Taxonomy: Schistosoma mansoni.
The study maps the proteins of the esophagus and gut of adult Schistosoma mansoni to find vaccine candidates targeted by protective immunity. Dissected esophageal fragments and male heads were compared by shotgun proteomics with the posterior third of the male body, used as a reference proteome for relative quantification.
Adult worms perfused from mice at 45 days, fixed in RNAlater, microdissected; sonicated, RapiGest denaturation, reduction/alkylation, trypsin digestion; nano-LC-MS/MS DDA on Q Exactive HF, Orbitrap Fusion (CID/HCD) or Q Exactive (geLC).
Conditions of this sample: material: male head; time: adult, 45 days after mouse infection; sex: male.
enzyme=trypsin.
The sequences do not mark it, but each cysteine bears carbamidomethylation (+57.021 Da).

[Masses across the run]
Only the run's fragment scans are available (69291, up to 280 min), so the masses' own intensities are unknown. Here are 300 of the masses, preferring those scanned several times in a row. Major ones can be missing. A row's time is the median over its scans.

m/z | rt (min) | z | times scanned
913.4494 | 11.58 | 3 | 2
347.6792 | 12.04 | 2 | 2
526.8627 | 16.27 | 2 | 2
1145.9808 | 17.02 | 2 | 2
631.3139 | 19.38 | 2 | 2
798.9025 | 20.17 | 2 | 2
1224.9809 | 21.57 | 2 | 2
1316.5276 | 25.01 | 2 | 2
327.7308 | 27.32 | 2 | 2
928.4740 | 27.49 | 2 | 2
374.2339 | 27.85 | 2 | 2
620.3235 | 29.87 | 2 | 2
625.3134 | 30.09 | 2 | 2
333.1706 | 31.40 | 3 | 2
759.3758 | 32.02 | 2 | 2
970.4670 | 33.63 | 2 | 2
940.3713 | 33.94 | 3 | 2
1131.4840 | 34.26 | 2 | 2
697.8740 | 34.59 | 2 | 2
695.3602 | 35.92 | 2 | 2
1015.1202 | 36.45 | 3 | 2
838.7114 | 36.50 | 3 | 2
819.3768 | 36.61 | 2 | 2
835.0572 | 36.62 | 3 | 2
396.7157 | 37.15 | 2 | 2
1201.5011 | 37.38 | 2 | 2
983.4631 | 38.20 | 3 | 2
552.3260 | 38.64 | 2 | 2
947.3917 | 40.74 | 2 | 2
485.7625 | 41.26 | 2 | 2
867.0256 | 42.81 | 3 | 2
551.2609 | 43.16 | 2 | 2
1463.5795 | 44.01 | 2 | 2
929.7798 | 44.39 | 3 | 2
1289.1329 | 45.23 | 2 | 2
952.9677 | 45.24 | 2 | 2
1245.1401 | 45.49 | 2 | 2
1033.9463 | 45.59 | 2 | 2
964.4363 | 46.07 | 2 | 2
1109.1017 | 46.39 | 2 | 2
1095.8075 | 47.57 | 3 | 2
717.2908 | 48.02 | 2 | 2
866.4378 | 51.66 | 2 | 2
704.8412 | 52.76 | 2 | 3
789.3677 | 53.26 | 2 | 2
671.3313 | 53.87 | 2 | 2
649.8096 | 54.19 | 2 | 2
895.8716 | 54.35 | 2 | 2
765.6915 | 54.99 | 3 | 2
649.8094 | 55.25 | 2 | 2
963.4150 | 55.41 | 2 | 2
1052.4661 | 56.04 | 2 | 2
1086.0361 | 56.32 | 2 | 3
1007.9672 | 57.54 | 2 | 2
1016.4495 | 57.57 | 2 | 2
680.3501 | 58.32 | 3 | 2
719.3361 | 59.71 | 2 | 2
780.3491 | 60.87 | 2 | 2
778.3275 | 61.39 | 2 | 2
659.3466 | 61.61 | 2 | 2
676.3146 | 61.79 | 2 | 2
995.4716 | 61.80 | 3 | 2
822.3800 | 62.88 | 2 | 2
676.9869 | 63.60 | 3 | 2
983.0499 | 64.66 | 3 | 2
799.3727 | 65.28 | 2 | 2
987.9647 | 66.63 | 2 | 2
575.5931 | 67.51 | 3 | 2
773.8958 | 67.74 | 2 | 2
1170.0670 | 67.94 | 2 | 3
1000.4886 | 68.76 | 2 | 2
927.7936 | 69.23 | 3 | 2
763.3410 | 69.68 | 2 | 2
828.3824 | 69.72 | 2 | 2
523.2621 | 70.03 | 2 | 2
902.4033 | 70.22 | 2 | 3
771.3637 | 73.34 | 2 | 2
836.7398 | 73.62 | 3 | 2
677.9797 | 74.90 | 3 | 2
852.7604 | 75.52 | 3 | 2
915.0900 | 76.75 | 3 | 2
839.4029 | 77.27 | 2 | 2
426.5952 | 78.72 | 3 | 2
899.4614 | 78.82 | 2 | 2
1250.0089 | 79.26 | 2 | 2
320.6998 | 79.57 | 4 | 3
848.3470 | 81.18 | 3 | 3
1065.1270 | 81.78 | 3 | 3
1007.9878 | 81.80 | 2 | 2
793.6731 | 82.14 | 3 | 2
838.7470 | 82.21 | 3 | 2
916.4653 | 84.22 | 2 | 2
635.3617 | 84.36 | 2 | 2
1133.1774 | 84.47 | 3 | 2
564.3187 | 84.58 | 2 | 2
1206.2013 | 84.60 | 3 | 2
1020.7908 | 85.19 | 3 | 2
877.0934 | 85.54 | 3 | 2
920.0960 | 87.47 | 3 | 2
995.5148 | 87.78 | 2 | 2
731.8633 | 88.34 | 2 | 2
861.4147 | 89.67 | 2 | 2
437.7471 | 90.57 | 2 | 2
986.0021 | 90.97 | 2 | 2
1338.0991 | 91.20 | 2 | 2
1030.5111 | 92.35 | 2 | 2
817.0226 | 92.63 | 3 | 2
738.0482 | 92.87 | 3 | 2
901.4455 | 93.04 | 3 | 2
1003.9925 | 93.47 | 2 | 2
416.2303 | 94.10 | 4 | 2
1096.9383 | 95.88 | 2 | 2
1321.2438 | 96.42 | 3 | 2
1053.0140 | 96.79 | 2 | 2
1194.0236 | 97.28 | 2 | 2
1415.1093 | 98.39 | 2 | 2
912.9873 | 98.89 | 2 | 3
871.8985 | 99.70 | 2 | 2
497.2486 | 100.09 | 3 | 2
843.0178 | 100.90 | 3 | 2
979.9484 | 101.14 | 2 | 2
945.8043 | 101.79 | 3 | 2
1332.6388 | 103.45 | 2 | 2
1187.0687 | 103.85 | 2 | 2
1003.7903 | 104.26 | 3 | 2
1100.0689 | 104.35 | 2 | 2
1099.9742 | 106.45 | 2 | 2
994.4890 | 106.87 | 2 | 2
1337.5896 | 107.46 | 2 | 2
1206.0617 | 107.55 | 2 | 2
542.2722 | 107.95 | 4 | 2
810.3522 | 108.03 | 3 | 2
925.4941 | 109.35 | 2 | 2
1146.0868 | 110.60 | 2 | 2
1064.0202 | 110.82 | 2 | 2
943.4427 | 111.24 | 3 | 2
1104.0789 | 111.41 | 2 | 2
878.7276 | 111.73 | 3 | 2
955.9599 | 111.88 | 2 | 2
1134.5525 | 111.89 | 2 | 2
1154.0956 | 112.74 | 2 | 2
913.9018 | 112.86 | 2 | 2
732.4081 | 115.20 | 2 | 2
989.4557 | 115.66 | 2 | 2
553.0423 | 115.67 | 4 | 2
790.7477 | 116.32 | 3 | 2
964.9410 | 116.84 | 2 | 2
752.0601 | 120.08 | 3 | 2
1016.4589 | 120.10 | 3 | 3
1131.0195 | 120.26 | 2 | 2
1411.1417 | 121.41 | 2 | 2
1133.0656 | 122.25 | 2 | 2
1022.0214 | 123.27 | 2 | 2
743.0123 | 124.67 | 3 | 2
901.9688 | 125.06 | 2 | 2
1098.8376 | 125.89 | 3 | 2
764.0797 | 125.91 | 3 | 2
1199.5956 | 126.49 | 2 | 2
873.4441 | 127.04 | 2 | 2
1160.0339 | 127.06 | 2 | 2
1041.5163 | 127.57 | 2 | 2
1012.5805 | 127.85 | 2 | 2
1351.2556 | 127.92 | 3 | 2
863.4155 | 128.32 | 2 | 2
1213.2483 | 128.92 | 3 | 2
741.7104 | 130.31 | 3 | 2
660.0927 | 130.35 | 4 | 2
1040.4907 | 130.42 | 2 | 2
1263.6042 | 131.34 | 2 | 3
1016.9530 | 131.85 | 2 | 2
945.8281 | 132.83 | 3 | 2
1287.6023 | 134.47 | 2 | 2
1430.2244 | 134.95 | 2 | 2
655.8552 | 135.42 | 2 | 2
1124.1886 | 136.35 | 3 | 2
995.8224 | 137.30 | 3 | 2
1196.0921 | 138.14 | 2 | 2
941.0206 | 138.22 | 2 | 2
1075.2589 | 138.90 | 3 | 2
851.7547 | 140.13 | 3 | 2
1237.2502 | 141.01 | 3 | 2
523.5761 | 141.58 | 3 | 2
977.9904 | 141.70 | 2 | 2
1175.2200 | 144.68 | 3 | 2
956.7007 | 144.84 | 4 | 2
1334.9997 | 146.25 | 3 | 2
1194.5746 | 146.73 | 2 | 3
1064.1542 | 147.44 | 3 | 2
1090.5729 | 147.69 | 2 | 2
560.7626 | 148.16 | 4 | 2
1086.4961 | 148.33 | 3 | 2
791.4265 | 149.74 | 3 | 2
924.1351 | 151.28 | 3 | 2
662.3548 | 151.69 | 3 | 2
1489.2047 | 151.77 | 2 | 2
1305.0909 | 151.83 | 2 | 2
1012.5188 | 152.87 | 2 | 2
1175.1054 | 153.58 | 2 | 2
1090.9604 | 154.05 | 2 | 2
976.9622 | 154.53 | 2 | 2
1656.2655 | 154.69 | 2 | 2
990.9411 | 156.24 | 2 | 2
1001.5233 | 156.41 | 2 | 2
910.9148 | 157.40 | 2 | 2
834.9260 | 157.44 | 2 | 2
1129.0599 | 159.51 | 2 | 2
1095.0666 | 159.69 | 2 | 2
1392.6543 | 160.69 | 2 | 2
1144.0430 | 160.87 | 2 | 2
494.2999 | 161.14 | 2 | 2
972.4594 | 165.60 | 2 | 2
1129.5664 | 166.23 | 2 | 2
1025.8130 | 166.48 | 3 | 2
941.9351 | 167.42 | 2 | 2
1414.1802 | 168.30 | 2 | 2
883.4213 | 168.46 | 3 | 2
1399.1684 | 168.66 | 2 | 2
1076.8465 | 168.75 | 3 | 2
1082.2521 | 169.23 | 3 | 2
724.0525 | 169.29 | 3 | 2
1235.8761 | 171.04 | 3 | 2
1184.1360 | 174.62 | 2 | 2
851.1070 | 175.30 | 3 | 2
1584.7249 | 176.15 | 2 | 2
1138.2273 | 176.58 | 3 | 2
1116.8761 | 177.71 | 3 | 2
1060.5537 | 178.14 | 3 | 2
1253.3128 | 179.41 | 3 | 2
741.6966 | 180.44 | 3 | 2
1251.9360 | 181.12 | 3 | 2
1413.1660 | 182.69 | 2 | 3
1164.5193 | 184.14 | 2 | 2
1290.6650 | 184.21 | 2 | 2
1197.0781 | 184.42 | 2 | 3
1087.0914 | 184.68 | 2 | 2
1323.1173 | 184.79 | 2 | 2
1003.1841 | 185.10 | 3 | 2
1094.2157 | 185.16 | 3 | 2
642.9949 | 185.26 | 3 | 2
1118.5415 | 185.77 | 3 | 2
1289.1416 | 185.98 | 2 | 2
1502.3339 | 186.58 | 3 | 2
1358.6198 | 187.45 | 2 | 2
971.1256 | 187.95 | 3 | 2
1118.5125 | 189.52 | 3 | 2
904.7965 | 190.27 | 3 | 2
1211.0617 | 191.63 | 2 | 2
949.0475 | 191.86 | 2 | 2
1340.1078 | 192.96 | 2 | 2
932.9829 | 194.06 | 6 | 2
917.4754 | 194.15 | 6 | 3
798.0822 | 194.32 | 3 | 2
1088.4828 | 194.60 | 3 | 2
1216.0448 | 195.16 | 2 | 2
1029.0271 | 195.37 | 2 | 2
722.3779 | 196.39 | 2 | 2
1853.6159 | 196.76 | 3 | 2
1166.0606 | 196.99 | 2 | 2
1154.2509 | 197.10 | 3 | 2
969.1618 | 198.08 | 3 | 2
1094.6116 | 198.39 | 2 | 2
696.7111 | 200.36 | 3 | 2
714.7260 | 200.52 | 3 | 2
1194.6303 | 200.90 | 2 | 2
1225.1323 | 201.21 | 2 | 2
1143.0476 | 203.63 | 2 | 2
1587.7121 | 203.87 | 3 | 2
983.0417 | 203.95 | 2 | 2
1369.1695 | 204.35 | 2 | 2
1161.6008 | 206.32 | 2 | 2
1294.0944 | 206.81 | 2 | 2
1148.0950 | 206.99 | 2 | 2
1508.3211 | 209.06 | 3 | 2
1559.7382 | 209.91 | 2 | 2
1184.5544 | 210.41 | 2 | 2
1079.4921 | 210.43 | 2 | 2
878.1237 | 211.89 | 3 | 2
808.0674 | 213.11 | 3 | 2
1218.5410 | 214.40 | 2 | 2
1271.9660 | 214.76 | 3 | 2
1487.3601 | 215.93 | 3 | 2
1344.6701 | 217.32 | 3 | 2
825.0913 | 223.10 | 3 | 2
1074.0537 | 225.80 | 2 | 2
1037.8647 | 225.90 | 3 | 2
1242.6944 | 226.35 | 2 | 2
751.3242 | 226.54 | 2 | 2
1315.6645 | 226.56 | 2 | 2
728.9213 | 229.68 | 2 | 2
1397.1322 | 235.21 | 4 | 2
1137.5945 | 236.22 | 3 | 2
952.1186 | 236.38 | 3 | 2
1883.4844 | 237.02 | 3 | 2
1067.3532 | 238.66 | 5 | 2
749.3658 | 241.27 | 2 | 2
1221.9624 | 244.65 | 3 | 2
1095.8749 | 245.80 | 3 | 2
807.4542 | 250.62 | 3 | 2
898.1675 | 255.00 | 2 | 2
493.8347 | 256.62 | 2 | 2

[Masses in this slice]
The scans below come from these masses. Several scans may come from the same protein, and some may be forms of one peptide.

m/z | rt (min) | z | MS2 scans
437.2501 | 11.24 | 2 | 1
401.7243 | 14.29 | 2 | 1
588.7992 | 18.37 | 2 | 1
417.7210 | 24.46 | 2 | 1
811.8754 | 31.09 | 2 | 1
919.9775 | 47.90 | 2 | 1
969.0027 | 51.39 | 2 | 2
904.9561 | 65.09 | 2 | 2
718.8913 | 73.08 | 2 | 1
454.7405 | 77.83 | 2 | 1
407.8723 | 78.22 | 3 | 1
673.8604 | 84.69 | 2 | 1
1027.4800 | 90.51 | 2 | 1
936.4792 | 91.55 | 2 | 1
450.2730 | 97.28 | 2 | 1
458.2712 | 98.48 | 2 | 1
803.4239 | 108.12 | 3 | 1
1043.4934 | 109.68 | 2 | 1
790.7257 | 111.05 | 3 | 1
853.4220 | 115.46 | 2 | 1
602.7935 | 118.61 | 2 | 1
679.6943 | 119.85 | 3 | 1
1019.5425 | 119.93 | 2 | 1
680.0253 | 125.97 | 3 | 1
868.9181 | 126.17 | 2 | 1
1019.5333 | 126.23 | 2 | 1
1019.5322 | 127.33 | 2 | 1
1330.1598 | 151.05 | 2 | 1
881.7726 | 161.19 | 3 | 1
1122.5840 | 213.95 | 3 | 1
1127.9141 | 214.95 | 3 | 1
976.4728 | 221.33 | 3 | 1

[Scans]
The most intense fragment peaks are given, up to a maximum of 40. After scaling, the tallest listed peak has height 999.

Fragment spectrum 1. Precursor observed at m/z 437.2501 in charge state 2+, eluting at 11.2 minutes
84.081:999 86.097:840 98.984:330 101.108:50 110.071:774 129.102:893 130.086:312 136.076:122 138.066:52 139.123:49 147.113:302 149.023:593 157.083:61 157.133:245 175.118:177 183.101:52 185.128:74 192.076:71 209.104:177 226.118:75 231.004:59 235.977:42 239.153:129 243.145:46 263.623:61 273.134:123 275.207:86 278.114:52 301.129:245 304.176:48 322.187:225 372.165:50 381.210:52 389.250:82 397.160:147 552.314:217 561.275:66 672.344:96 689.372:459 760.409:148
Proposed peptide: LAHYNKK
How sure: secure
Protein: Histone H2B (G4V6E9)
Fragment ions: 84.081 [Imm-K-NH3] | 129.102 [y(1)-H2O] | 86.097 [Imm-L/I] | 110.071 [Imm-H] | 689.372 [y(5)] | 130.086 [y(1)-NH3] | 147.113 [y(1)] | 301.129 [internal-HY] | 157.133 [a(2)] | 322.187 [b(3)] | 552.314 [y(4)] | 209.104 [internal-AH] | 760.409 [y(6)] | 273.134 [internal-HY-CO] | 136.076 [Imm-Y] | 672.344 [y(5)-NH3] | 275.207 [y(2)] | 389.250 [y(3)] | 185.128 [b(2)] | 278.114 [internal-YN] | 372.165 [internal-AHY] | 101.108 [Imm-K] | 304.176 [b(3)-H2O] | 243.145 [internal-NK]

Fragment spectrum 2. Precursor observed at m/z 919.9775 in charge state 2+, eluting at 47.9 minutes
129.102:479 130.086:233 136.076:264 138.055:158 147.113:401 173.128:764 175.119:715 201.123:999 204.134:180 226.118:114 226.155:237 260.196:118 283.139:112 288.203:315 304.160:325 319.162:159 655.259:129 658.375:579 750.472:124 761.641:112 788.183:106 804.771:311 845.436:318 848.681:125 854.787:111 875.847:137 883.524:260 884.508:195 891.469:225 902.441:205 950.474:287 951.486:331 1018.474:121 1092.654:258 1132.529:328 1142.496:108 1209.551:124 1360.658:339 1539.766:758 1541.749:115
Proposed peptide: TVVPDSNENPKPAETLK
How sure: probable
Protein: Transcriptional cofactor CA150 (A0A5K4F278)
Fragment ions: 201.123 [b(2)] | 173.128 [a(2)] | 1539.766 [y(14)] | 658.375 [y(6)] | 129.102 [y(1)-H2O] | 147.113 [y(1)] | 883.524 [y(8)] | 130.086 [y(1)-NH3] | 260.196 [y(2)]

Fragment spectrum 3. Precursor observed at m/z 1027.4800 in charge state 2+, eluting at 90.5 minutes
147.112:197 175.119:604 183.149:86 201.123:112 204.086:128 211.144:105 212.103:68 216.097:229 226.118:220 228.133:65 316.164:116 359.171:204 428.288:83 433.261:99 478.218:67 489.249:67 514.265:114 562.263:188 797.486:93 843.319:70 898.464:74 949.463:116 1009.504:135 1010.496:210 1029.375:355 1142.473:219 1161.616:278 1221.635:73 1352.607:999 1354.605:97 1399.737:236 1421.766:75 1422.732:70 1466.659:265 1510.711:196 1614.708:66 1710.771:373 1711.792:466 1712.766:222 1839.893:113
Proposed peptide: TNKPFNPLLGETYECDR
How sure: probable
Protein: Oxysterol-binding protein (A0A3Q0KGG0)
Fragment ions: 1352.607 [y(11)] | 175.119 [y(1)] | 1710.771 [y(14)] | 1029.375 [y(8)] | 1466.659 [y(12)] | 216.097 [b(2)] | 1142.473 [y(9)] | 359.171 [internal-PFN] | 211.144 [internal-PL] | 183.149 [internal-PL-CO] | 843.319 [y(6)] | 212.103 [internal-NP]

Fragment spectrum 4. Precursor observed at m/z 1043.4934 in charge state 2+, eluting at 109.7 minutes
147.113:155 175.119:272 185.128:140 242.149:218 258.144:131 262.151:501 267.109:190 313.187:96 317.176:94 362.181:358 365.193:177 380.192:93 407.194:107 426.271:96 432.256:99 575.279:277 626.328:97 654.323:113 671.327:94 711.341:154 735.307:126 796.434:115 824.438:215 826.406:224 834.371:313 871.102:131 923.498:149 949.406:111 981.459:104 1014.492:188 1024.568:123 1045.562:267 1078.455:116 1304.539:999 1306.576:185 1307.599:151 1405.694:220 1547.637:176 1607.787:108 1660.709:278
Proposed peptide: LALQLNEPEEDVCPTDSR
How sure: secure
Protein: Oxysterol-binding protein (A0A3Q0KGG0)
Fragment ions: 1304.539 [y(11)] | 262.151 [y(2)] | 834.371 [y(7)] | 1660.709 [y(14)] | 575.279 [y(5)] | 175.119 [y(1)] | 242.149 [internal-LQ] | 1547.637 [y(13)] | 185.128 [b(2)] | 735.307 [y(6)] | 1078.455 [y(9)] | 949.406 [y(8)] | 426.271 [b(4)] | 313.187 [internal-ALQ]

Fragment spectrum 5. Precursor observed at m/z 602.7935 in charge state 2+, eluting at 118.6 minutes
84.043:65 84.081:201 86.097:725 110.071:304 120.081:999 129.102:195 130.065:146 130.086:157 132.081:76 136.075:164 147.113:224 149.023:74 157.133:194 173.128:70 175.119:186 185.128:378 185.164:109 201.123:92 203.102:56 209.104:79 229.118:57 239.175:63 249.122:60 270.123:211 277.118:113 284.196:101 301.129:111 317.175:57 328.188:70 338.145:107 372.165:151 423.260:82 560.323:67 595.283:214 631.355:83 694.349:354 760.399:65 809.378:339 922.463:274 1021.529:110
Proposed peptide: [Gln->pyro-Glu]-QWFEAHYLK
How sure: secure
Protein: 40S ribosomal protein S8 (A0A5K4FBY9)
Fragment ions: 120.081 [Imm-F] | 86.097 [Imm-L/I] | 110.071 [Imm-H] | 147.113 [y(1)] | 270.123 [a(2)] | 84.081 [Imm-K-NH3] | 129.102 [y(1)-H2O] | 136.075 [Imm-Y] | 130.086 [y(1)-NH3] | 372.165 [internal-AHY] | 277.118 [internal-FE] | 301.129 [internal-HY] | 338.145 [internal-EAH] | 631.355 [y(5)] | 423.260 [y(3)] | 209.104 [internal-AH] | 560.323 [y(4)] | 84.043 [a(1)] | 760.399 [y(6)] | 249.122 [internal-FE-CO]
Likely co-fragmented peptide: LAVLDVGSFER (2+), giving 175.119 [y(1)] | 185.128 [b(2)] | 284.196 [b(3)] | 595.283 [y(5)] | 694.349 [y(6)] | 809.378 [y(7)] | 922.463 [y(8)] | 1021.529 [y(9)]

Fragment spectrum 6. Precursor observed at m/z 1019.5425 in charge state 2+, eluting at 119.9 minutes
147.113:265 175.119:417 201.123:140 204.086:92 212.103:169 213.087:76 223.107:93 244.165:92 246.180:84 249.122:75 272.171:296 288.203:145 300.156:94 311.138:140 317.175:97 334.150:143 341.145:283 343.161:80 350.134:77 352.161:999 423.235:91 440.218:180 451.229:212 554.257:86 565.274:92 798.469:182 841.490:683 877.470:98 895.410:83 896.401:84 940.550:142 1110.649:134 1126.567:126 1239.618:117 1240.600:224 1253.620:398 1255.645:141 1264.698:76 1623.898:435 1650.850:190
Proposed peptide: VDHVNGFGSIVNPNEVLVK isolated at M+1
How sure: probable
Protein: Dihydrolipoyl dehydrogenase (G4VCN8)
Fragment ions: 352.161 [b(3)] | 341.145 [internal-PNE] | 147.113 [y(1)] | 451.229 [b(4)] | 798.469 [y(7)] | 334.150 [b(3)-H2O] | 1239.618 [b(12)] | 565.274 [b(5)] | 423.235 [a(4)] | 246.180 [y(2)] | 895.410 [b(9)-H2O] | 343.161 [internal-NEV]

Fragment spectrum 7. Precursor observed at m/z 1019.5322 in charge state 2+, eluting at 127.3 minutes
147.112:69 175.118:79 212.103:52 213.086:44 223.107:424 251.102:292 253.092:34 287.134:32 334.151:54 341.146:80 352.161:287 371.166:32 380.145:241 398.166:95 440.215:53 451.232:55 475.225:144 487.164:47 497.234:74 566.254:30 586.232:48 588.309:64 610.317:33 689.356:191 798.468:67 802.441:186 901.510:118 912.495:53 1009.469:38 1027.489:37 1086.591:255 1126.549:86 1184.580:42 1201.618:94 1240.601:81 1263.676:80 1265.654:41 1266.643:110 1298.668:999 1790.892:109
Proposed peptide: VDHVN[Deamidated]GFGSIVNPNEVLVK
How sure: probable
Protein: Dihydrolipoyl dehydrogenase (G4VCN8)
Fragment ions: 352.161 [b(3)] | 1126.549 [b(11)] | 1240.601 [b(12)] | 147.112 [y(1)] | 798.468 [y(7)] | 451.232 [b(4)] | 334.151 [b(3)-H2O] | 912.495 [y(17)^2] | 1009.469 [b(10)-H2O] | 1027.489 [b(10)] | 566.254 [b(5)]

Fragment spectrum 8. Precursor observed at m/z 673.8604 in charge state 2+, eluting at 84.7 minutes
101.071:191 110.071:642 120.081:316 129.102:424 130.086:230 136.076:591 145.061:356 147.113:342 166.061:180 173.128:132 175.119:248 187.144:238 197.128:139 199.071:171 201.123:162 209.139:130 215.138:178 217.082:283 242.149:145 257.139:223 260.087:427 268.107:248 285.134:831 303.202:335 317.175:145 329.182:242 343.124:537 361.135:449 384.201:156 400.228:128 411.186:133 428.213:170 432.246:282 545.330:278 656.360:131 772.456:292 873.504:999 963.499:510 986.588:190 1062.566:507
Proposed peptide: SGDTITVQLEGVK
How sure: secure
Protein: Dihydrolipoyl dehydrogenase (G4VCN8)
Fragment ions: 873.504 [y(8)] | 343.124 [b(4)-H2O] | 361.135 [b(4)] | 260.087 [b(3)] | 129.102 [y(1)-H2O] | 145.061 [b(2)] | 147.113 [y(1)] | 303.202 [y(3)] | 772.456 [y(7)] | 432.246 [y(4)] | 545.330 [y(5)] | 329.182 [internal-TVQ] | 130.086 [y(1)-NH3] | 101.071 [Imm-Q] | 986.588 [y(9)] | 428.213 [internal-QLEG] | 656.360 [y(6)-NH3]

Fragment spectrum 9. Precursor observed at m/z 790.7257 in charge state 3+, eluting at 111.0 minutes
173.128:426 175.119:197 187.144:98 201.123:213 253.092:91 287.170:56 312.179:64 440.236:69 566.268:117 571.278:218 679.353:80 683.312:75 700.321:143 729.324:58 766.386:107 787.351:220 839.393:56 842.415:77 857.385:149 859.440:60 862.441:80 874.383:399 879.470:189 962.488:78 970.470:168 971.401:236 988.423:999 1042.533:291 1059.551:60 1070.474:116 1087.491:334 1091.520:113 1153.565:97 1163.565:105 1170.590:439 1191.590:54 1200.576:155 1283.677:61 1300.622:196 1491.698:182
Proposed peptide: SLLNNSHLYQLVNSSEMQHR
How sure: secure
Protein: Dihydrolipoyl dehydrogenase (G4VCN8)
Fragment ions: 988.423 [y(8)] | 1170.590 [b(10)] | 173.128 [a(2)] | 874.383 [y(7)] | 1087.491 [y(9)] | 1042.533 [b(9)] | 971.401 [y(8)-NH3] | 787.351 [y(6)] | 571.278 [y(4)] | 201.123 [b(2)] | 175.119 [y(1)] | 879.470 [b(8)] | 1491.698 [y(12)] | 1200.576 [y(10)] | 700.321 [y(5)] | 1070.474 [y(9)-NH3] | 766.386 [b(7)] | 1153.565 [b(10)-NH3] | 862.441 [b(8)-NH3] | 440.236 [y(3)] | 312.179 [y(2)] | 1283.677 [b(11)]

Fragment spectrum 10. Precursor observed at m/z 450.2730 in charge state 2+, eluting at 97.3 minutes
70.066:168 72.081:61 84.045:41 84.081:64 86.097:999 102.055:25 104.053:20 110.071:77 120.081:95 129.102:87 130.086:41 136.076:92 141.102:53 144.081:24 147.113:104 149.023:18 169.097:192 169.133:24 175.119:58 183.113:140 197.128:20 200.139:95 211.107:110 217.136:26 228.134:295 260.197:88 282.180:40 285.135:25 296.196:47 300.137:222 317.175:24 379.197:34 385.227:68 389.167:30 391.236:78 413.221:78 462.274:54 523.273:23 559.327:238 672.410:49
Proposed peptide: LNLPAMLK
How sure: secure
Protein: Dihydrolipoyl dehydrogenase (G4VCN8)
Fragment ions: 86.097 [Imm-L/I] | 228.134 [b(2)] | 559.327 [y(5)] | 300.137 [internal-PAM] | 169.097 [internal-PA] | 70.066 [Imm-P] | 211.107 [b(2)-NH3] | 147.113 [y(1)] | 200.139 [a(2)] | 260.197 [y(2)] | 129.102 [y(1)-H2O] | 391.236 [y(3)] | 413.221 [internal-LPAM] | 84.081 [Imm-K-NH3] | 462.274 [y(4)] | 141.102 [internal-PA-CO] | 672.410 [y(6)] | 130.086 [y(1)-NH3] | 282.180 [internal-LPA] | 104.053 [Imm-M]

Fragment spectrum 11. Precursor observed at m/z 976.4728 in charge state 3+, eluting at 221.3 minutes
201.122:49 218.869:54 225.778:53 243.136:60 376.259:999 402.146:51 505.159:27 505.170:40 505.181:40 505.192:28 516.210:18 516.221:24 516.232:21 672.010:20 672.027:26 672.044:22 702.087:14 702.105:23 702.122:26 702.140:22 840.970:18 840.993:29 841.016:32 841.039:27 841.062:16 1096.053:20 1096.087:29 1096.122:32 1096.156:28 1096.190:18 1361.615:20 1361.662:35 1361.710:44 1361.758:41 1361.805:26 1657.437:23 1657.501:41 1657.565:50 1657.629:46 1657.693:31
Proposed peptide: not identified

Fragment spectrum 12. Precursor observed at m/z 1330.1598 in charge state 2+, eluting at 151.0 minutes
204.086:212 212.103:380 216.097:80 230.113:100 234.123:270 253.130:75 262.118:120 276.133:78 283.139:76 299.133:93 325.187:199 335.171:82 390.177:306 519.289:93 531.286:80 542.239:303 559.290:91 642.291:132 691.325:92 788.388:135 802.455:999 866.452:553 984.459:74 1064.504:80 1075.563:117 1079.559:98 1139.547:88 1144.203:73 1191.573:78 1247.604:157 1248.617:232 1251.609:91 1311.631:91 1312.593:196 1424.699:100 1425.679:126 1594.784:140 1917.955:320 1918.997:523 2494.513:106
Proposed peptide: NFQTSVPNIYAIGDCIPGPM[Oxidation]LAHK
How sure: probable
Protein: Dihydrolipoyl dehydrogenase (G4VCN8)
Fragment ions: 802.455 [y(8)-CH4SO] | 866.452 [y(8)] | 390.177 [b(3)] | 234.123 [a(2)] | 325.187 [internal-PNI] | 262.118 [b(2)] | 1075.563 [y(10)-CH4SO] | 1424.699 [y(13)] | 559.290 [internal-PNIYA] | 1311.631 [y(12)]

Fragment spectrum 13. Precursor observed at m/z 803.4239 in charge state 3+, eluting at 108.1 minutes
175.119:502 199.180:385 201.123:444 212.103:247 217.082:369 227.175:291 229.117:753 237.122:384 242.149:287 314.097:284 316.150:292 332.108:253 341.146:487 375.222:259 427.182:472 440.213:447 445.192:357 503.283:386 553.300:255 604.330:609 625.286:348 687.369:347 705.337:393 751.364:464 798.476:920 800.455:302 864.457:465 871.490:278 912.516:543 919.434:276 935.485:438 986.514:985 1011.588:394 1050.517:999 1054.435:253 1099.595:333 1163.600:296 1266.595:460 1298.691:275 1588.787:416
Proposed peptide: QNKVDHVN[Deamidated]GFGSIVNPNEVLVK
How sure: uncertain
Other candidates: QN[Deamidated]KVDHVNGFGSIVNPNEVLVK - outside chance
Protein: Dihydrolipoyl dehydrogenase (G4VCN8), if the peptide is right
Fragment ions (best match): 798.476 [y(7)] | 912.516 [y(8)] | 1266.595 [b(12)-H2O] | 1011.588 [y(9)] | 705.337 [b(6)-NH3] | 919.434 [b(8)-NH3]

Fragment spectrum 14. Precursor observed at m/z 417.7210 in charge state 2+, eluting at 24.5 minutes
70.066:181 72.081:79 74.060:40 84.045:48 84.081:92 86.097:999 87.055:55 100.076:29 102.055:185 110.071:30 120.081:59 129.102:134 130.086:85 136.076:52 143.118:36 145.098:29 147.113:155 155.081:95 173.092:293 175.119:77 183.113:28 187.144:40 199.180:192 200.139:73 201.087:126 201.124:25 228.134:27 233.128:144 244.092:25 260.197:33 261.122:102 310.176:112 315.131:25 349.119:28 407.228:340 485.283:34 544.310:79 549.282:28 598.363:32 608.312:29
Proposed peptide: AENIPYK
How sure: secure
Protein: Dihydrolipoyl dehydrogenase (G4VCN8)
Fragment ions: 86.097 [Imm-L/I] | 407.228 [y(3)] | 173.092 [a(2)] | 102.055 [Imm-E] | 70.066 [Imm-P] | 147.113 [y(1)] | 233.128 [internal-PY-CO] | 129.102 [y(1)-H2O] | 201.087 [b(2)] | 310.176 [y(2)] | 261.122 [internal-PY] | 84.081 [Imm-K-NH3] | 130.086 [y(1)-NH3] | 200.139 [internal-NI-CO] | 87.055 [Imm-N] | 136.076 [Imm-Y] | 84.045 [Imm-E-H2O] | 228.134 [internal-NI] | 315.131 [b(3)] | 244.092 [internal-EN]

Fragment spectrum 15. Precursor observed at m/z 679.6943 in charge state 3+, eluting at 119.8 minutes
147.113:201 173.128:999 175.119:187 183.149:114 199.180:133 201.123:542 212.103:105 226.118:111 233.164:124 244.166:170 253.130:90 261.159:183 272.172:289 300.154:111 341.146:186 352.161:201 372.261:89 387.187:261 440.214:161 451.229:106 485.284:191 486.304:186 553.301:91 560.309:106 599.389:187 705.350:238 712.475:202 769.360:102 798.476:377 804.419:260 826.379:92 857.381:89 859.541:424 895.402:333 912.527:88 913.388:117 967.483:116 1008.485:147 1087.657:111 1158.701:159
Relative to scan 7, the neutral mass is about 0.99 Da lighter. Recurring here: scan 7's b(3), b(4), y(1) and y(7).
Proposed peptide: VDHVNGFGSIVNPNEVLVK
How sure: probable
Protein: Dihydrolipoyl dehydrogenase (G4VCN8)
Fragment ions: 798.476 [y(7)] | 895.402 [b(9)-H2O] | 147.113 [y(1)] | 352.161 [b(3)] | 341.146 [internal-PNE] | 440.214 [internal-PNEV] | 1008.485 [b(10)-H2O] | 226.118 [b(4)^2] | 451.229 [b(4)] | 769.360 [b(7)] | 826.379 [b(8)] | 553.301 [internal-PNEVL]
Likely co-fragmented peptide: SIADIFLINKPK (2+), giving 201.123 [b(2)] | 244.166 [y(2)] | 372.261 [y(3)] | 387.187 [b(4)] | 486.304 [y(4)] | 599.389 [y(5)] | 712.475 [y(6)] | 859.541 [y(7)]

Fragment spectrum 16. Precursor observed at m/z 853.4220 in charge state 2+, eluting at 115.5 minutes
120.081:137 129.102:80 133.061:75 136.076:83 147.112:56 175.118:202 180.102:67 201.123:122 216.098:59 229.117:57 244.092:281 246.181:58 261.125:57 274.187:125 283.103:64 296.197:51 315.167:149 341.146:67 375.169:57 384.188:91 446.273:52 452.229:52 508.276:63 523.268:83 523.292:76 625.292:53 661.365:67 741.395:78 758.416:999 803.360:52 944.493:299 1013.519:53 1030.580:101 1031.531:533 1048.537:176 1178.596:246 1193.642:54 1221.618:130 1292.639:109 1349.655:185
Proposed peptide: LDQGNFSWPSQAISR
How sure: secure
Protein: 40S ribosomal protein S8 (A0A5K4FBY9)
Fragment ions: 758.416 [y(7)] | 1031.531 [y(9)] | 944.493 [y(8)] | 244.092 [internal-DQ] | 1178.596 [y(10)] | 175.118 [y(1)] | 1349.655 [y(12)] | 120.081 [Imm-F] | 201.123 [a(2)] | 1292.639 [y(11)] | 384.188 [internal-PSQA] | 741.395 [y(7)-NH3] | 661.365 [y(6)] | 216.098 [internal-SQ] | 229.117 [b(2)] | 1013.519 [y(9)-H2O] | 446.273 [y(4)]

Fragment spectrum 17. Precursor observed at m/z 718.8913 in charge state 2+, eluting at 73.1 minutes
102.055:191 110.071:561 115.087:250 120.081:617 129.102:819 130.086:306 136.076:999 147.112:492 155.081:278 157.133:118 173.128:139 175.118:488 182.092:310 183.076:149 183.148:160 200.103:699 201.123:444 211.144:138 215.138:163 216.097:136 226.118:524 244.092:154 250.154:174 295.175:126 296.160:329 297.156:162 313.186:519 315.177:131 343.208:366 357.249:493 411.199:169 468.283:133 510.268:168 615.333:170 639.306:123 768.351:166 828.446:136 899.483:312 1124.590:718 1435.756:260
Proposed peptide: QALPQANVEEPLK
How sure: secure
Protein: 40S ribosomal protein S8 (A0A5K4FBY9)
Fragment ions: 129.102 [y(1)-H2O] | 1124.590 [y(10)] | 200.103 [b(2)] | 313.186 [b(3)] | 357.249 [y(3)] | 147.112 [y(1)] | 296.160 [b(3)-NH3] | 899.483 [y(8)] | 182.092 [b(2)-H2O] | 130.086 [y(1)-NH3] | 102.055 [Imm-E] | 615.333 [y(5)] | 411.199 [internal-PQAN] | 510.268 [internal-PQANV] | 297.156 [internal-PQA] | 183.076 [b(2)-NH3] | 828.446 [y(7)] | 468.283 [y(4)-H2O] | 295.175 [b(3)-H2O] | 639.306 [internal-PQANVE]

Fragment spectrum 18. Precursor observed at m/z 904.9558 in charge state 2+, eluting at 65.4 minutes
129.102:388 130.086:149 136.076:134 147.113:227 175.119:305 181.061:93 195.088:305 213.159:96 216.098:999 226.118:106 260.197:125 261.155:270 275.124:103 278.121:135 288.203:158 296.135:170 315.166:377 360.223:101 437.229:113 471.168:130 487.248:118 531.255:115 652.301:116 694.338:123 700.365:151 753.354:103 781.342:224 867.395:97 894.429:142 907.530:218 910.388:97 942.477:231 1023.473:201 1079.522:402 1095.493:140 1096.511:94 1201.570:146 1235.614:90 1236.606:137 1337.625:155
Proposed peptide: GHTVTQENPEEDVLLK
How sure: probable
Protein: 40S ribosomal protein S8 (A0A5K4FBY9)
Fragment ions: 129.102 [y(1)-H2O] | 195.088 [b(2)] | 147.113 [y(1)] | 296.135 [b(3)] | 130.086 [y(1)-NH3] | 260.197 [y(2)] | 753.354 [b(7)] | 867.395 [b(8)]

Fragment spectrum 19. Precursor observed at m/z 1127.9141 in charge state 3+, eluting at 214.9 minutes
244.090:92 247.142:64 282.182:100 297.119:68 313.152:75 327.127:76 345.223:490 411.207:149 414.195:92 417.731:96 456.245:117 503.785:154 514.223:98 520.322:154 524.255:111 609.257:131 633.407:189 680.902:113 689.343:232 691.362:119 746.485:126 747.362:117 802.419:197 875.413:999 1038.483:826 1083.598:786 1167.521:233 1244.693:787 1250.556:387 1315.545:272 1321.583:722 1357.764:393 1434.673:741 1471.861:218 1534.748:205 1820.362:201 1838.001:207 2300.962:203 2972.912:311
Proposed peptide: LLGVHLLGPSAGELINEAVLAM[Oxidation]EYGASAEDVAR
How sure: probable
Protein: Dihydrolipoyl dehydrogenase (G4VCN8)
Fragment ions: 875.413 [y(9)] | 1038.483 [y(10)] | 1244.693 [b(13)] | 1434.673 [y(14)-CH4SO] | 345.223 [y(3)] | 1357.764 [b(14)] | 1250.556 [y(12)-CH4SO] | 1167.521 [y(11)] | 633.407 [b(6)] | 520.322 [b(5)] | 746.485 [b(7)] | 747.362 [y(7)] | 244.090 [internal-NE] | 414.195 [internal-NEAV] | 313.152 [internal-GPSA]

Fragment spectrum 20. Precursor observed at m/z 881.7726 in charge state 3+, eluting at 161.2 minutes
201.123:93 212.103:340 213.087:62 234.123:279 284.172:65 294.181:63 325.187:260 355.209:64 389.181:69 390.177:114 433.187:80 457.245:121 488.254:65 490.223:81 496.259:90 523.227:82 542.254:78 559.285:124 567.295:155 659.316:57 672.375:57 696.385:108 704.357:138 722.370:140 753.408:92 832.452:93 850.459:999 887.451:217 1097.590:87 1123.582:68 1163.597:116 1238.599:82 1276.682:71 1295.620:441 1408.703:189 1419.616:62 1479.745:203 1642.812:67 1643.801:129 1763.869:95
Against scan 12, this peptide measures about 16.01 Da lighter. Recurring here: scan 12's b(3). Moved by the same mass: scan 12's y(8) to 850.459, y(12) to 1295.620, y(13) to 1408.703.
Proposed peptide: NFQTSVPNIYAIGDCIPGPMLAHK
How sure: secure
Protein: Dihydrolipoyl dehydrogenase (G4VCN8)
Fragment ions: 850.459 [y(8)] | 1295.620 [y(12)] | 212.103 [internal-PN] | 234.123 [a(2)] | 325.187 [internal-PNI] | 1479.745 [y(14)] | 1408.703 [y(13)] | 567.295 [internal-PGPMLA] | 1643.801 [y(15)+i] | 559.285 [internal-PNIYA] | 390.177 [b(3)] | 696.385 [y(6)] | 753.408 [y(7)] | 496.259 [internal-PGPML] | 1238.599 [y(11)] | 1123.582 [y(10)] | 1642.812 [y(15)] | 488.254 [internal-PNIY] | 284.172 [y(2)] | 355.209 [y(3)] | 672.375 [internal-PNIYAI] | 659.316 [b(6)-H2O]

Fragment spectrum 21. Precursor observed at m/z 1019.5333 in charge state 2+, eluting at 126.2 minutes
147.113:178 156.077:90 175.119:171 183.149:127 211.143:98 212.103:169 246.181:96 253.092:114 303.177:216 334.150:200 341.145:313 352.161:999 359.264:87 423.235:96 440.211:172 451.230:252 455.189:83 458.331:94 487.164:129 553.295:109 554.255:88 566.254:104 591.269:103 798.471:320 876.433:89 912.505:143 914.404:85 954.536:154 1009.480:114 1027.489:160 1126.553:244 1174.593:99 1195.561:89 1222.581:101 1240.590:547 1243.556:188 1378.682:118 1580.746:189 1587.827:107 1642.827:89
Same precursor as scan 7. The peaks in common include that scan's b(3), b(4), b(5), b(10), b(11), b(12), y(1) and y(7).
Proposed peptide: VDHVN[Deamidated]GFGSIVNPNEVLVK
How sure: secure
Protein: Dihydrolipoyl dehydrogenase (G4VCN8)
Fragment ions: 352.161 [b(3)] | 1240.590 [b(12)] | 798.471 [y(7)] | 341.145 [internal-PNE] | 451.230 [b(4)] | 1126.553 [b(11)] | 334.150 [b(3)-H2O] | 1580.746 [b(15)] | 147.113 [y(1)] | 440.211 [internal-PNEV] | 212.103 [internal-NP] | 1027.489 [b(10)] | 912.505 [y(8)] | 1009.480 [b(10)-H2O] | 253.092 [internal-DH] | 553.295 [internal-PNEVL] | 1587.827 [y(15)] | 566.254 [b(5)] | 1222.581 [b(12)-H2O] | 423.235 [a(4)] | 246.181 [y(2)] | 458.331 [y(4)] | 359.264 [y(3)] | 914.404 [b(9)] | 455.189 [internal-NPNE]

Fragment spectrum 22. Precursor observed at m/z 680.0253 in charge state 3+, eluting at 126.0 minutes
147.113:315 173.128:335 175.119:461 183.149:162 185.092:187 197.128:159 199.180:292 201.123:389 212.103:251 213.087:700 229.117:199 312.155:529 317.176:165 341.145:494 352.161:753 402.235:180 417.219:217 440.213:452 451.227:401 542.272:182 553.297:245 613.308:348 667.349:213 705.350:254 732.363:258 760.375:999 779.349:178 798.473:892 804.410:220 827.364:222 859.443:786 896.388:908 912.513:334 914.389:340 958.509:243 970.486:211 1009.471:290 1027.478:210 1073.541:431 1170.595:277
The same neutral mass as scan 21, at another charge and at about the same time. The peaks in common include that scan's b(3), b(4), b(9), b(10), y(1), y(7) and y(8).
Proposed peptide: VDHVN[Deamidated]GFGSIVNPNEVLVK
How sure: favoured
Protein: Dihydrolipoyl dehydrogenase (G4VCN8), if the peptide is right
Fragment ions: 896.388 [b(9)-H2O] | 798.473 [y(7)] | 352.161 [b(3)] | 341.145 [internal-PNE] | 440.213 [internal-PNEV] | 451.227 [b(4)] | 914.389 [b(9)] | 912.513 [y(8)] | 147.113 [y(1)] | 1009.471 [b(10)-H2O] | 553.297 [internal-PNEVL] | 827.364 [b(8)] | 1027.478 [b(10)]

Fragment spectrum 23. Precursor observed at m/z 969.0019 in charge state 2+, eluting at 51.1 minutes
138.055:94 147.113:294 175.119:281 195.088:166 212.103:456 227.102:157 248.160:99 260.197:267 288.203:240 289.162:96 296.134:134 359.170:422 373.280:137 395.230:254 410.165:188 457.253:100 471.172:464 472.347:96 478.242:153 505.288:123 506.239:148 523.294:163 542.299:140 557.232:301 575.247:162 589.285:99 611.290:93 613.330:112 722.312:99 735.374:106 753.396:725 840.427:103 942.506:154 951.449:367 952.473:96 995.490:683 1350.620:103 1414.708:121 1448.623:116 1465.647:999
Against scan 18, this peptide measures about 128.09 Da heavier. Recurring here: that scan's y(1) and y(2). Shifted by that mass: that scan's b(8) to 995.490 (b(9) here).
Proposed peptide: KGHTVTQENPEEDVLLK
How sure: secure
Protein: 40S ribosomal protein S8 (A0A5K4FBY9)
Fragment ions: 1465.647 [b(13)] | 995.490 [b(9)] | 471.172 [internal-PEED] | 147.113 [y(1)] | 260.197 [y(2)] | 523.294 [b(5)] | 942.506 [y(8)] | 373.280 [y(3)] | 296.134 [internal-GHT] | 505.288 [b(5)-H2O] | 1414.708 [y(12)] | 1448.623 [b(13)-NH3] | 735.374 [b(7)-NH3] | 1350.620 [b(12)] | 472.347 [y(4)] | 611.290 [b(11)^2]

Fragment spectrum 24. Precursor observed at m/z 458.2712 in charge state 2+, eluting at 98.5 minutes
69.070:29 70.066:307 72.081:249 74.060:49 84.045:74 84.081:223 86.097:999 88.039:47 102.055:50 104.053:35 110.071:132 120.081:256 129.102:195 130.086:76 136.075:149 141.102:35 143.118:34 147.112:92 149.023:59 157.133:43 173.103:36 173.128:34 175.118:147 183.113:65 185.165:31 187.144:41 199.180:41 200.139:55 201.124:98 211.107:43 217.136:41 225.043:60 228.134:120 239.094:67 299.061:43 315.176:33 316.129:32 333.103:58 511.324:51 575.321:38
Against scan 10, the neutral mass is about 16.00 Da heavier. The peaks in common include that scan's b(2) and y(1). Shifted by that mass: that scan's y(5) to 575.321.
Proposed peptide: LNLPAM[Oxidation]LK
How sure: probable
Protein: Dihydrolipoyl dehydrogenase (G4VCN8)
Fragment ions: 86.097 [Imm-L/I] | 70.066 [Imm-P] | 84.081 [Imm-K-NH3] | 129.102 [y(1)-H2O] | 228.134 [b(2)] | 147.112 [y(1)] | 130.086 [y(1)-NH3] | 200.139 [a(2)] | 511.324 [y(5)-CH4SO] | 211.107 [b(2)-NH3] | 575.321 [y(5)] | 104.053 [Imm-M]

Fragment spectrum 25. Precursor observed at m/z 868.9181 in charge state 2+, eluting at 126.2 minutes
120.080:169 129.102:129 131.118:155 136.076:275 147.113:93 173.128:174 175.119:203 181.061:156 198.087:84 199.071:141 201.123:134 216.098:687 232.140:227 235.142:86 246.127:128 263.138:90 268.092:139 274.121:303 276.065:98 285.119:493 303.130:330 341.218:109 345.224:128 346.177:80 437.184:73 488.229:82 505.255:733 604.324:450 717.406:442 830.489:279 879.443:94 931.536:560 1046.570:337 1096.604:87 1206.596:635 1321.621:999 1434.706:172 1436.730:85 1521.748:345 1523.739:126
Proposed peptide: SQSIDCDTLLVCIGR
How sure: secure
Protein: Dihydrolipoyl dehydrogenase (G4VCN8)
Fragment ions: 1321.621 [y(11)] | 505.255 [y(4)] | 216.098 [b(2)] | 1206.596 [y(10)] | 931.536 [y(8)] | 285.119 [b(3)-H2O] | 604.324 [y(5)] | 717.406 [y(6)] | 1521.748 [y(13)] | 1046.570 [y(9)] | 303.130 [b(3)] | 274.121 [internal-CI] | 830.489 [y(7)] | 232.140 [y(2)] | 175.119 [y(1)] | 173.128 [internal-SI-CO] | 1434.706 [y(12)] | 199.071 [b(2)-NH3] | 201.123 [internal-SI] | 345.224 [y(3)] | 246.127 [internal-CI-CO] | 276.065 [internal-DC] | 198.087 [b(2)-H2O] | 488.229 [y(4)-NH3]

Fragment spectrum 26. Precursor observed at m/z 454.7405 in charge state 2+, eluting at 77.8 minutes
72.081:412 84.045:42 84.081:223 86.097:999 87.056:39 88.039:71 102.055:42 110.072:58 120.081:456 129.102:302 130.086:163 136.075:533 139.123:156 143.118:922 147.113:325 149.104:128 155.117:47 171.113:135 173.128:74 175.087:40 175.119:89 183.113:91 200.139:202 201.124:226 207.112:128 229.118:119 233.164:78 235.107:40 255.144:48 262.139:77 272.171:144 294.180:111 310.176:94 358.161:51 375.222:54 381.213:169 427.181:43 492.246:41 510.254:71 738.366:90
Proposed peptide: GIDIESFK
How sure: secure
Protein: Dihydrolipoyl dehydrogenase (G4VCN8)
Fragment ions: 86.097 [Imm-L/I] | 143.118 [a(2)] | 120.081 [Imm-F] | 147.113 [y(1)] | 129.102 [y(1)-H2O] | 201.124 [internal-ID-CO] | 84.081 [Imm-K-NH3] | 381.213 [y(3)] | 130.086 [y(1)-NH3] | 171.113 [b(2)] | 207.112 [internal-SF-CO] | 229.118 [internal-ID] | 294.180 [y(2)] | 738.366 [y(6)] | 88.039 [Imm-D] | 510.254 [y(4)] | 358.161 [internal-DIE] | 84.045 [Imm-E-H2O] | 102.055 [Imm-E] | 492.246 [y(4)-H2O] | 235.107 [internal-SF]

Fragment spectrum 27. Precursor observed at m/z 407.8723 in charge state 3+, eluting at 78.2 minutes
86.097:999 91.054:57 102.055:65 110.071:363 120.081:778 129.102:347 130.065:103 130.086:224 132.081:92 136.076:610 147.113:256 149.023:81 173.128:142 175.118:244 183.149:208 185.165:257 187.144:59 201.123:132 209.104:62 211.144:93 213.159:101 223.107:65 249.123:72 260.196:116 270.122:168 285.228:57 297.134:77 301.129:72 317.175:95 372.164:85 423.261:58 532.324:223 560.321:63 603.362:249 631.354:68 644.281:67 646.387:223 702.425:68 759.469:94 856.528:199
Compared with scan 5, the neutral mass is about 17.02 Da heavier. Shared peaks include scan 5's y(1), y(3), y(4) and y(5).
Proposed peptide: QWFEAHYLK
How sure: secure
Protein: 40S ribosomal protein S8 (A0A5K4FBY9)
Fragment ions: 86.097 [Imm-L/I] | 120.081 [Imm-F] | 136.076 [Imm-Y] | 110.071 [Imm-H] | 129.102 [y(1)-H2O] | 147.113 [y(1)] | 130.086 [y(1)-NH3] | 260.196 [y(2)] | 372.164 [internal-AHY] | 297.134 [b(2)-H2O] | 301.129 [internal-HY] | 631.354 [y(5)] | 644.281 [b(5)-H2O] | 102.055 [Imm-E] | 560.321 [y(4)] | 209.104 [internal-AH] | 423.261 [y(3)]

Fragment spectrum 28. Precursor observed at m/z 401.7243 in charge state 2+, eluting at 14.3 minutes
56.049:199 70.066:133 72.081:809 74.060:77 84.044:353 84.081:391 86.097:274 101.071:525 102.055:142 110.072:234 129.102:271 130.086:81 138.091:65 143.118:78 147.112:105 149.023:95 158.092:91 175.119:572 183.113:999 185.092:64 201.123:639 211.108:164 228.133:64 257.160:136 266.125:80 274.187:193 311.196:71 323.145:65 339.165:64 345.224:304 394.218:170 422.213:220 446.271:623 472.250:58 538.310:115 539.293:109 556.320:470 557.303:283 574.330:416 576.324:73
Proposed peptide: EVQTAVR
How sure: secure
Protein: Histone H2B (G4V6E9)
Fragment ions: 72.081 [Imm-V] | 201.123 [a(2)] | 446.271 [y(4)] | 175.119 [y(1)] | 101.071 [Imm-Q] | 556.320 [y(5)-H2O] | 574.330 [y(5)] | 84.044 [Imm-E-H2O] | 345.224 [y(3)] | 557.303 [y(5)-NH3] | 274.187 [y(2)] | 211.108 [b(2)-H2O] | 102.055 [a(1)] | 257.160 [y(2)-NH3] | 158.092 [y(1)-NH3] | 74.060 [Imm-T] | 339.165 [b(3)-H2O] | 228.133 [internal-VQ]

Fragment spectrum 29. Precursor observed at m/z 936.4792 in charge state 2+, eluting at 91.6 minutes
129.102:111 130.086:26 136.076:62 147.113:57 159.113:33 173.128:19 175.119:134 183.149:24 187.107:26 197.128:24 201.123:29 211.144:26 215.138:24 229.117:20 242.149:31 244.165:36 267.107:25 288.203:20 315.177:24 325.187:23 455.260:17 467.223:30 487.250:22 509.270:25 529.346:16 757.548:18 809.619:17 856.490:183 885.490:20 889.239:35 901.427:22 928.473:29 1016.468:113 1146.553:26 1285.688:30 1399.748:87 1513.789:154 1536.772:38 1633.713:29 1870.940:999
Proposed peptide: SVGDVESARDPTELLQR
How sure: probable
Protein: Oxysterol-binding protein (A0A3Q0KGG0)
Fragment ions: 856.490 [y(7)] | 1513.789 [y(13)] | 175.119 [y(1)] | 1016.468 [b(10)] | 159.113 [a(2)] | 1285.688 [y(11)] | 187.107 [b(2)] | 315.177 [internal-SAR] | 901.427 [b(9)] | 529.346 [y(4)]

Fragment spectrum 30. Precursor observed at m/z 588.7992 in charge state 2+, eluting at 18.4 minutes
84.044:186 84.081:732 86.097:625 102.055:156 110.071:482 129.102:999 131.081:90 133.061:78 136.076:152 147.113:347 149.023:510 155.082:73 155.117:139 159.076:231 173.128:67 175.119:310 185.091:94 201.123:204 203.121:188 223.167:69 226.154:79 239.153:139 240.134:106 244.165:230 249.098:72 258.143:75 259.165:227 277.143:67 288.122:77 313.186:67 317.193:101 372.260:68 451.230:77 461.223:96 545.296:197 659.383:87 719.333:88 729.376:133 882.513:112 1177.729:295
Proposed peptide: TGETTWEKPK
How sure: probable
Protein: Transcriptional cofactor CA150 (A0A5K4F278)
Fragment ions: 129.102 [y(1)-H2O] | 84.081 [Imm-K-NH3] | 147.113 [y(1)] | 159.076 [b(2)] | 244.165 [y(2)] | 84.044 [Imm-E-H2O] | 102.055 [Imm-E] | 131.081 [a(2)] | 226.154 [y(2)-H2O] | 288.122 [b(3)] | 372.260 [y(3)]

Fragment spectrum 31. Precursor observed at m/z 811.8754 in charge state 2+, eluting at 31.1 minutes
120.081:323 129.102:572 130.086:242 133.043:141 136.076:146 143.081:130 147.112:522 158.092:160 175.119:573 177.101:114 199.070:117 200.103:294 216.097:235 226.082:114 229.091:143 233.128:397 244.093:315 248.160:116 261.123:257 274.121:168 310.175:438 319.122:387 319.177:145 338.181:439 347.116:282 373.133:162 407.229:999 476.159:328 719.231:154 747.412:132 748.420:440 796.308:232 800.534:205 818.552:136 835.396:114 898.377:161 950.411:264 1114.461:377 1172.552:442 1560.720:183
Against scan 14, this peptide measures about 788.31 Da heavier. Recurring here: scan 14's y(1), y(2) and y(3).
Proposed peptide: NEEQCKAENIPYK
How sure: probable
Protein: Dihydrolipoyl dehydrogenase (G4VCN8)
Fragment ions: 407.229 [y(3)] | 129.102 [y(1)-H2O] | 147.112 [y(1)] | 310.175 [y(2)] | 244.093 [b(2)] | 130.086 [y(1)-NH3] | 216.097 [a(2)] | 373.133 [b(3)] | 136.076 [Imm-Y] | 133.043 [Imm-C(cam)] | 226.082 [b(2)-H2O]

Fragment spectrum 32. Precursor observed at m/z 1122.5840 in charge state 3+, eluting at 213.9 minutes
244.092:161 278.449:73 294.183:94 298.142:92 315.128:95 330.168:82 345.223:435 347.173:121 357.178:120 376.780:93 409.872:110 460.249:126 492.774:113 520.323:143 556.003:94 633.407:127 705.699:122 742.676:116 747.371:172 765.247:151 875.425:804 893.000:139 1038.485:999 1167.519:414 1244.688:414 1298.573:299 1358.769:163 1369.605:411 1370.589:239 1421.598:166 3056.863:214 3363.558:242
Relative to scan 19, the neutral mass is about 15.99 Da lighter. The peaks in common include scan 19's b(5), b(6), b(13), y(3), y(7), y(9), y(10) and y(11).
Proposed peptide: LLGVHLLGPSAGELINEAVLAMEYGASAEDVAR
How sure: probable
Protein: Dihydrolipoyl dehydrogenase (G4VCN8)
Fragment ions: 1038.485 [y(10)] | 875.425 [y(9)] | 345.223 [y(3)] | 1244.688 [b(13)] | 1167.519 [y(11)] | 1369.605 [y(13)] | 1298.573 [y(12)] | 747.371 [y(7)] | 244.092 [internal-NE] | 520.323 [b(5)] | 893.000 [b(18)^2] | 633.407 [b(6)] | 460.249 [y(4)] | 357.178 [internal-INE] | 315.128 [internal-NEA]

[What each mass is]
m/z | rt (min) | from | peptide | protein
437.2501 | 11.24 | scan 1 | LAHYNKK | Histone H2B (G4V6E9)
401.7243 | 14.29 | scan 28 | EVQTAVR | Histone H2B (G4V6E9)
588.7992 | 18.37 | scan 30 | TGETTWEKPK | Transcriptional cofactor CA150 (A0A5K4F278)
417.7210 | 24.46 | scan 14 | AENIPYK | Dihydrolipoyl dehydrogenase (G4VCN8)
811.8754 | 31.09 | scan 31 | NEEQCKAENIPYK | Dihydrolipoyl dehydrogenase (G4VCN8)
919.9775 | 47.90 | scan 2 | TVVPDSNENPKPAETLK | Transcriptional cofactor CA150 (A0A5K4F278)
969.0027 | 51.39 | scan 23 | KGHTVTQENPEEDVLLK | 40S ribosomal protein S8 (A0A5K4FBY9)
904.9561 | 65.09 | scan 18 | GHTVTQENPEEDVLLK | 40S ribosomal protein S8 (A0A5K4FBY9)
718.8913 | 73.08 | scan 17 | QALPQANVEEPLK | 40S ribosomal protein S8 (A0A5K4FBY9)
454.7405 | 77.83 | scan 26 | GIDIESFK | Dihydrolipoyl dehydrogenase (G4VCN8)
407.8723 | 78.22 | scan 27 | QWFEAHYLK | 40S ribosomal protein S8 (A0A5K4FBY9)
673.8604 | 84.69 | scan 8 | SGDTITVQLEGVK | Dihydrolipoyl dehydrogenase (G4VCN8)
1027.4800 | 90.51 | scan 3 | TNKPFNPLLGETYECDR | Oxysterol-binding protein (A0A3Q0KGG0)
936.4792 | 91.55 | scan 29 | SVGDVESARDPTELLQR | Oxysterol-binding protein (A0A3Q0KGG0)
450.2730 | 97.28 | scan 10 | LNLPAMLK | Dihydrolipoyl dehydrogenase (G4VCN8)
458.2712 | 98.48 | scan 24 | LNLPAM[Oxidation]LK | Dihydrolipoyl dehydrogenase (G4VCN8)
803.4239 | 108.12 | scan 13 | QNKVDHVN[Deamidated]GFGSIVNPNEVLVK (only a guess) | Dihydrolipoyl dehydrogenase (G4VCN8), if the peptide is right
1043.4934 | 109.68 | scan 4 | LALQLNEPEEDVCPTDSR | Oxysterol-binding protein (A0A3Q0KGG0)
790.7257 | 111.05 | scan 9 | SLLNNSHLYQLVNSSEMQHR | Dihydrolipoyl dehydrogenase (G4VCN8)
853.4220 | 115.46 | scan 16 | LDQGNFSWPSQAISR | 40S ribosomal protein S8 (A0A5K4FBY9)
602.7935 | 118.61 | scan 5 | [Gln->pyro-Glu]-QWFEAHYLK | 40S ribosomal protein S8 (A0A5K4FBY9)
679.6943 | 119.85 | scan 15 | VDHVNGFGSIVNPNEVLVK | Dihydrolipoyl dehydrogenase (G4VCN8)
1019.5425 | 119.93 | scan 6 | VDHVNGFGSIVNPNEVLVK isolated at M+1 | Dihydrolipoyl dehydrogenase (G4VCN8)
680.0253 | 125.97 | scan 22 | VDHVN[Deamidated]GFGSIVNPNEVLVK (uncertain) | Dihydrolipoyl dehydrogenase (G4VCN8), if the peptide is right
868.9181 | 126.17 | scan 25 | SQSIDCDTLLVCIGR | Dihydrolipoyl dehydrogenase (G4VCN8)
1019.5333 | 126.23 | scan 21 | VDHVN[Deamidated]GFGSIVNPNEVLVK | Dihydrolipoyl dehydrogenase (G4VCN8)
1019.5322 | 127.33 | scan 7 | VDHVN[Deamidated]GFGSIVNPNEVLVK | Dihydrolipoyl dehydrogenase (G4VCN8)
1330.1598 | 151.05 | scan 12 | NFQTSVPNIYAIGDCIPGPM[Oxidation]LAHK | Dihydrolipoyl dehydrogenase (G4VCN8)
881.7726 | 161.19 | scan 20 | NFQTSVPNIYAIGDCIPGPMLAHK | Dihydrolipoyl dehydrogenase (G4VCN8)
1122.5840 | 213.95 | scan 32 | LLGVHLLGPSAGELINEAVLAMEYGASAEDVAR | Dihydrolipoyl dehydrogenase (G4VCN8)
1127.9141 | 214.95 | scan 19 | LLGVHLLGPSAGELINEAVLAM[Oxidation]EYGASAEDVAR | Dihydrolipoyl dehydrogenase (G4VCN8)
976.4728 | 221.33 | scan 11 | unknown | -

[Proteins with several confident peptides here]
- Scans 1 and 28: 2 peptides of Histone H2B (G4V6E9). These scans cover residues 77-83 and 90-96 of its 122 residues.
- Scans 2 and 30: 2 peptides of Transcriptional cofactor CA150 (A0A5K4F278). These scans cover residues 632-641 and 687-703 of its 1324 residues.
- Scans 3, 4 and 29: 3 peptides of Oxysterol-binding protein (A0A3Q0KGG0). These scans cover residues 170-186, 617-633 and 820-837 of its 962 residues.
- Scans 5, 16, 17, 18, 23 and 27: 5 peptides of 40S ribosomal protein S8 (A0A5K4FBY9). These scans cover residues 3-17, 54-62, 73-89 and 103-115 of its 123 residues.
- Scans 6, 7, 8, 9, 10, 12, 14, 15, 19, 20, 21, 24, 25, 26, 31 and 32: 10 peptides of Dihydrolipoyl dehydrogenase (G4VCN8). These scans cover residues 78-113, 135-153, 272-284, 288-302, 329-352, 392-404 and 437-469 of its 497 residues. Scans 13 and 22 may belong here too.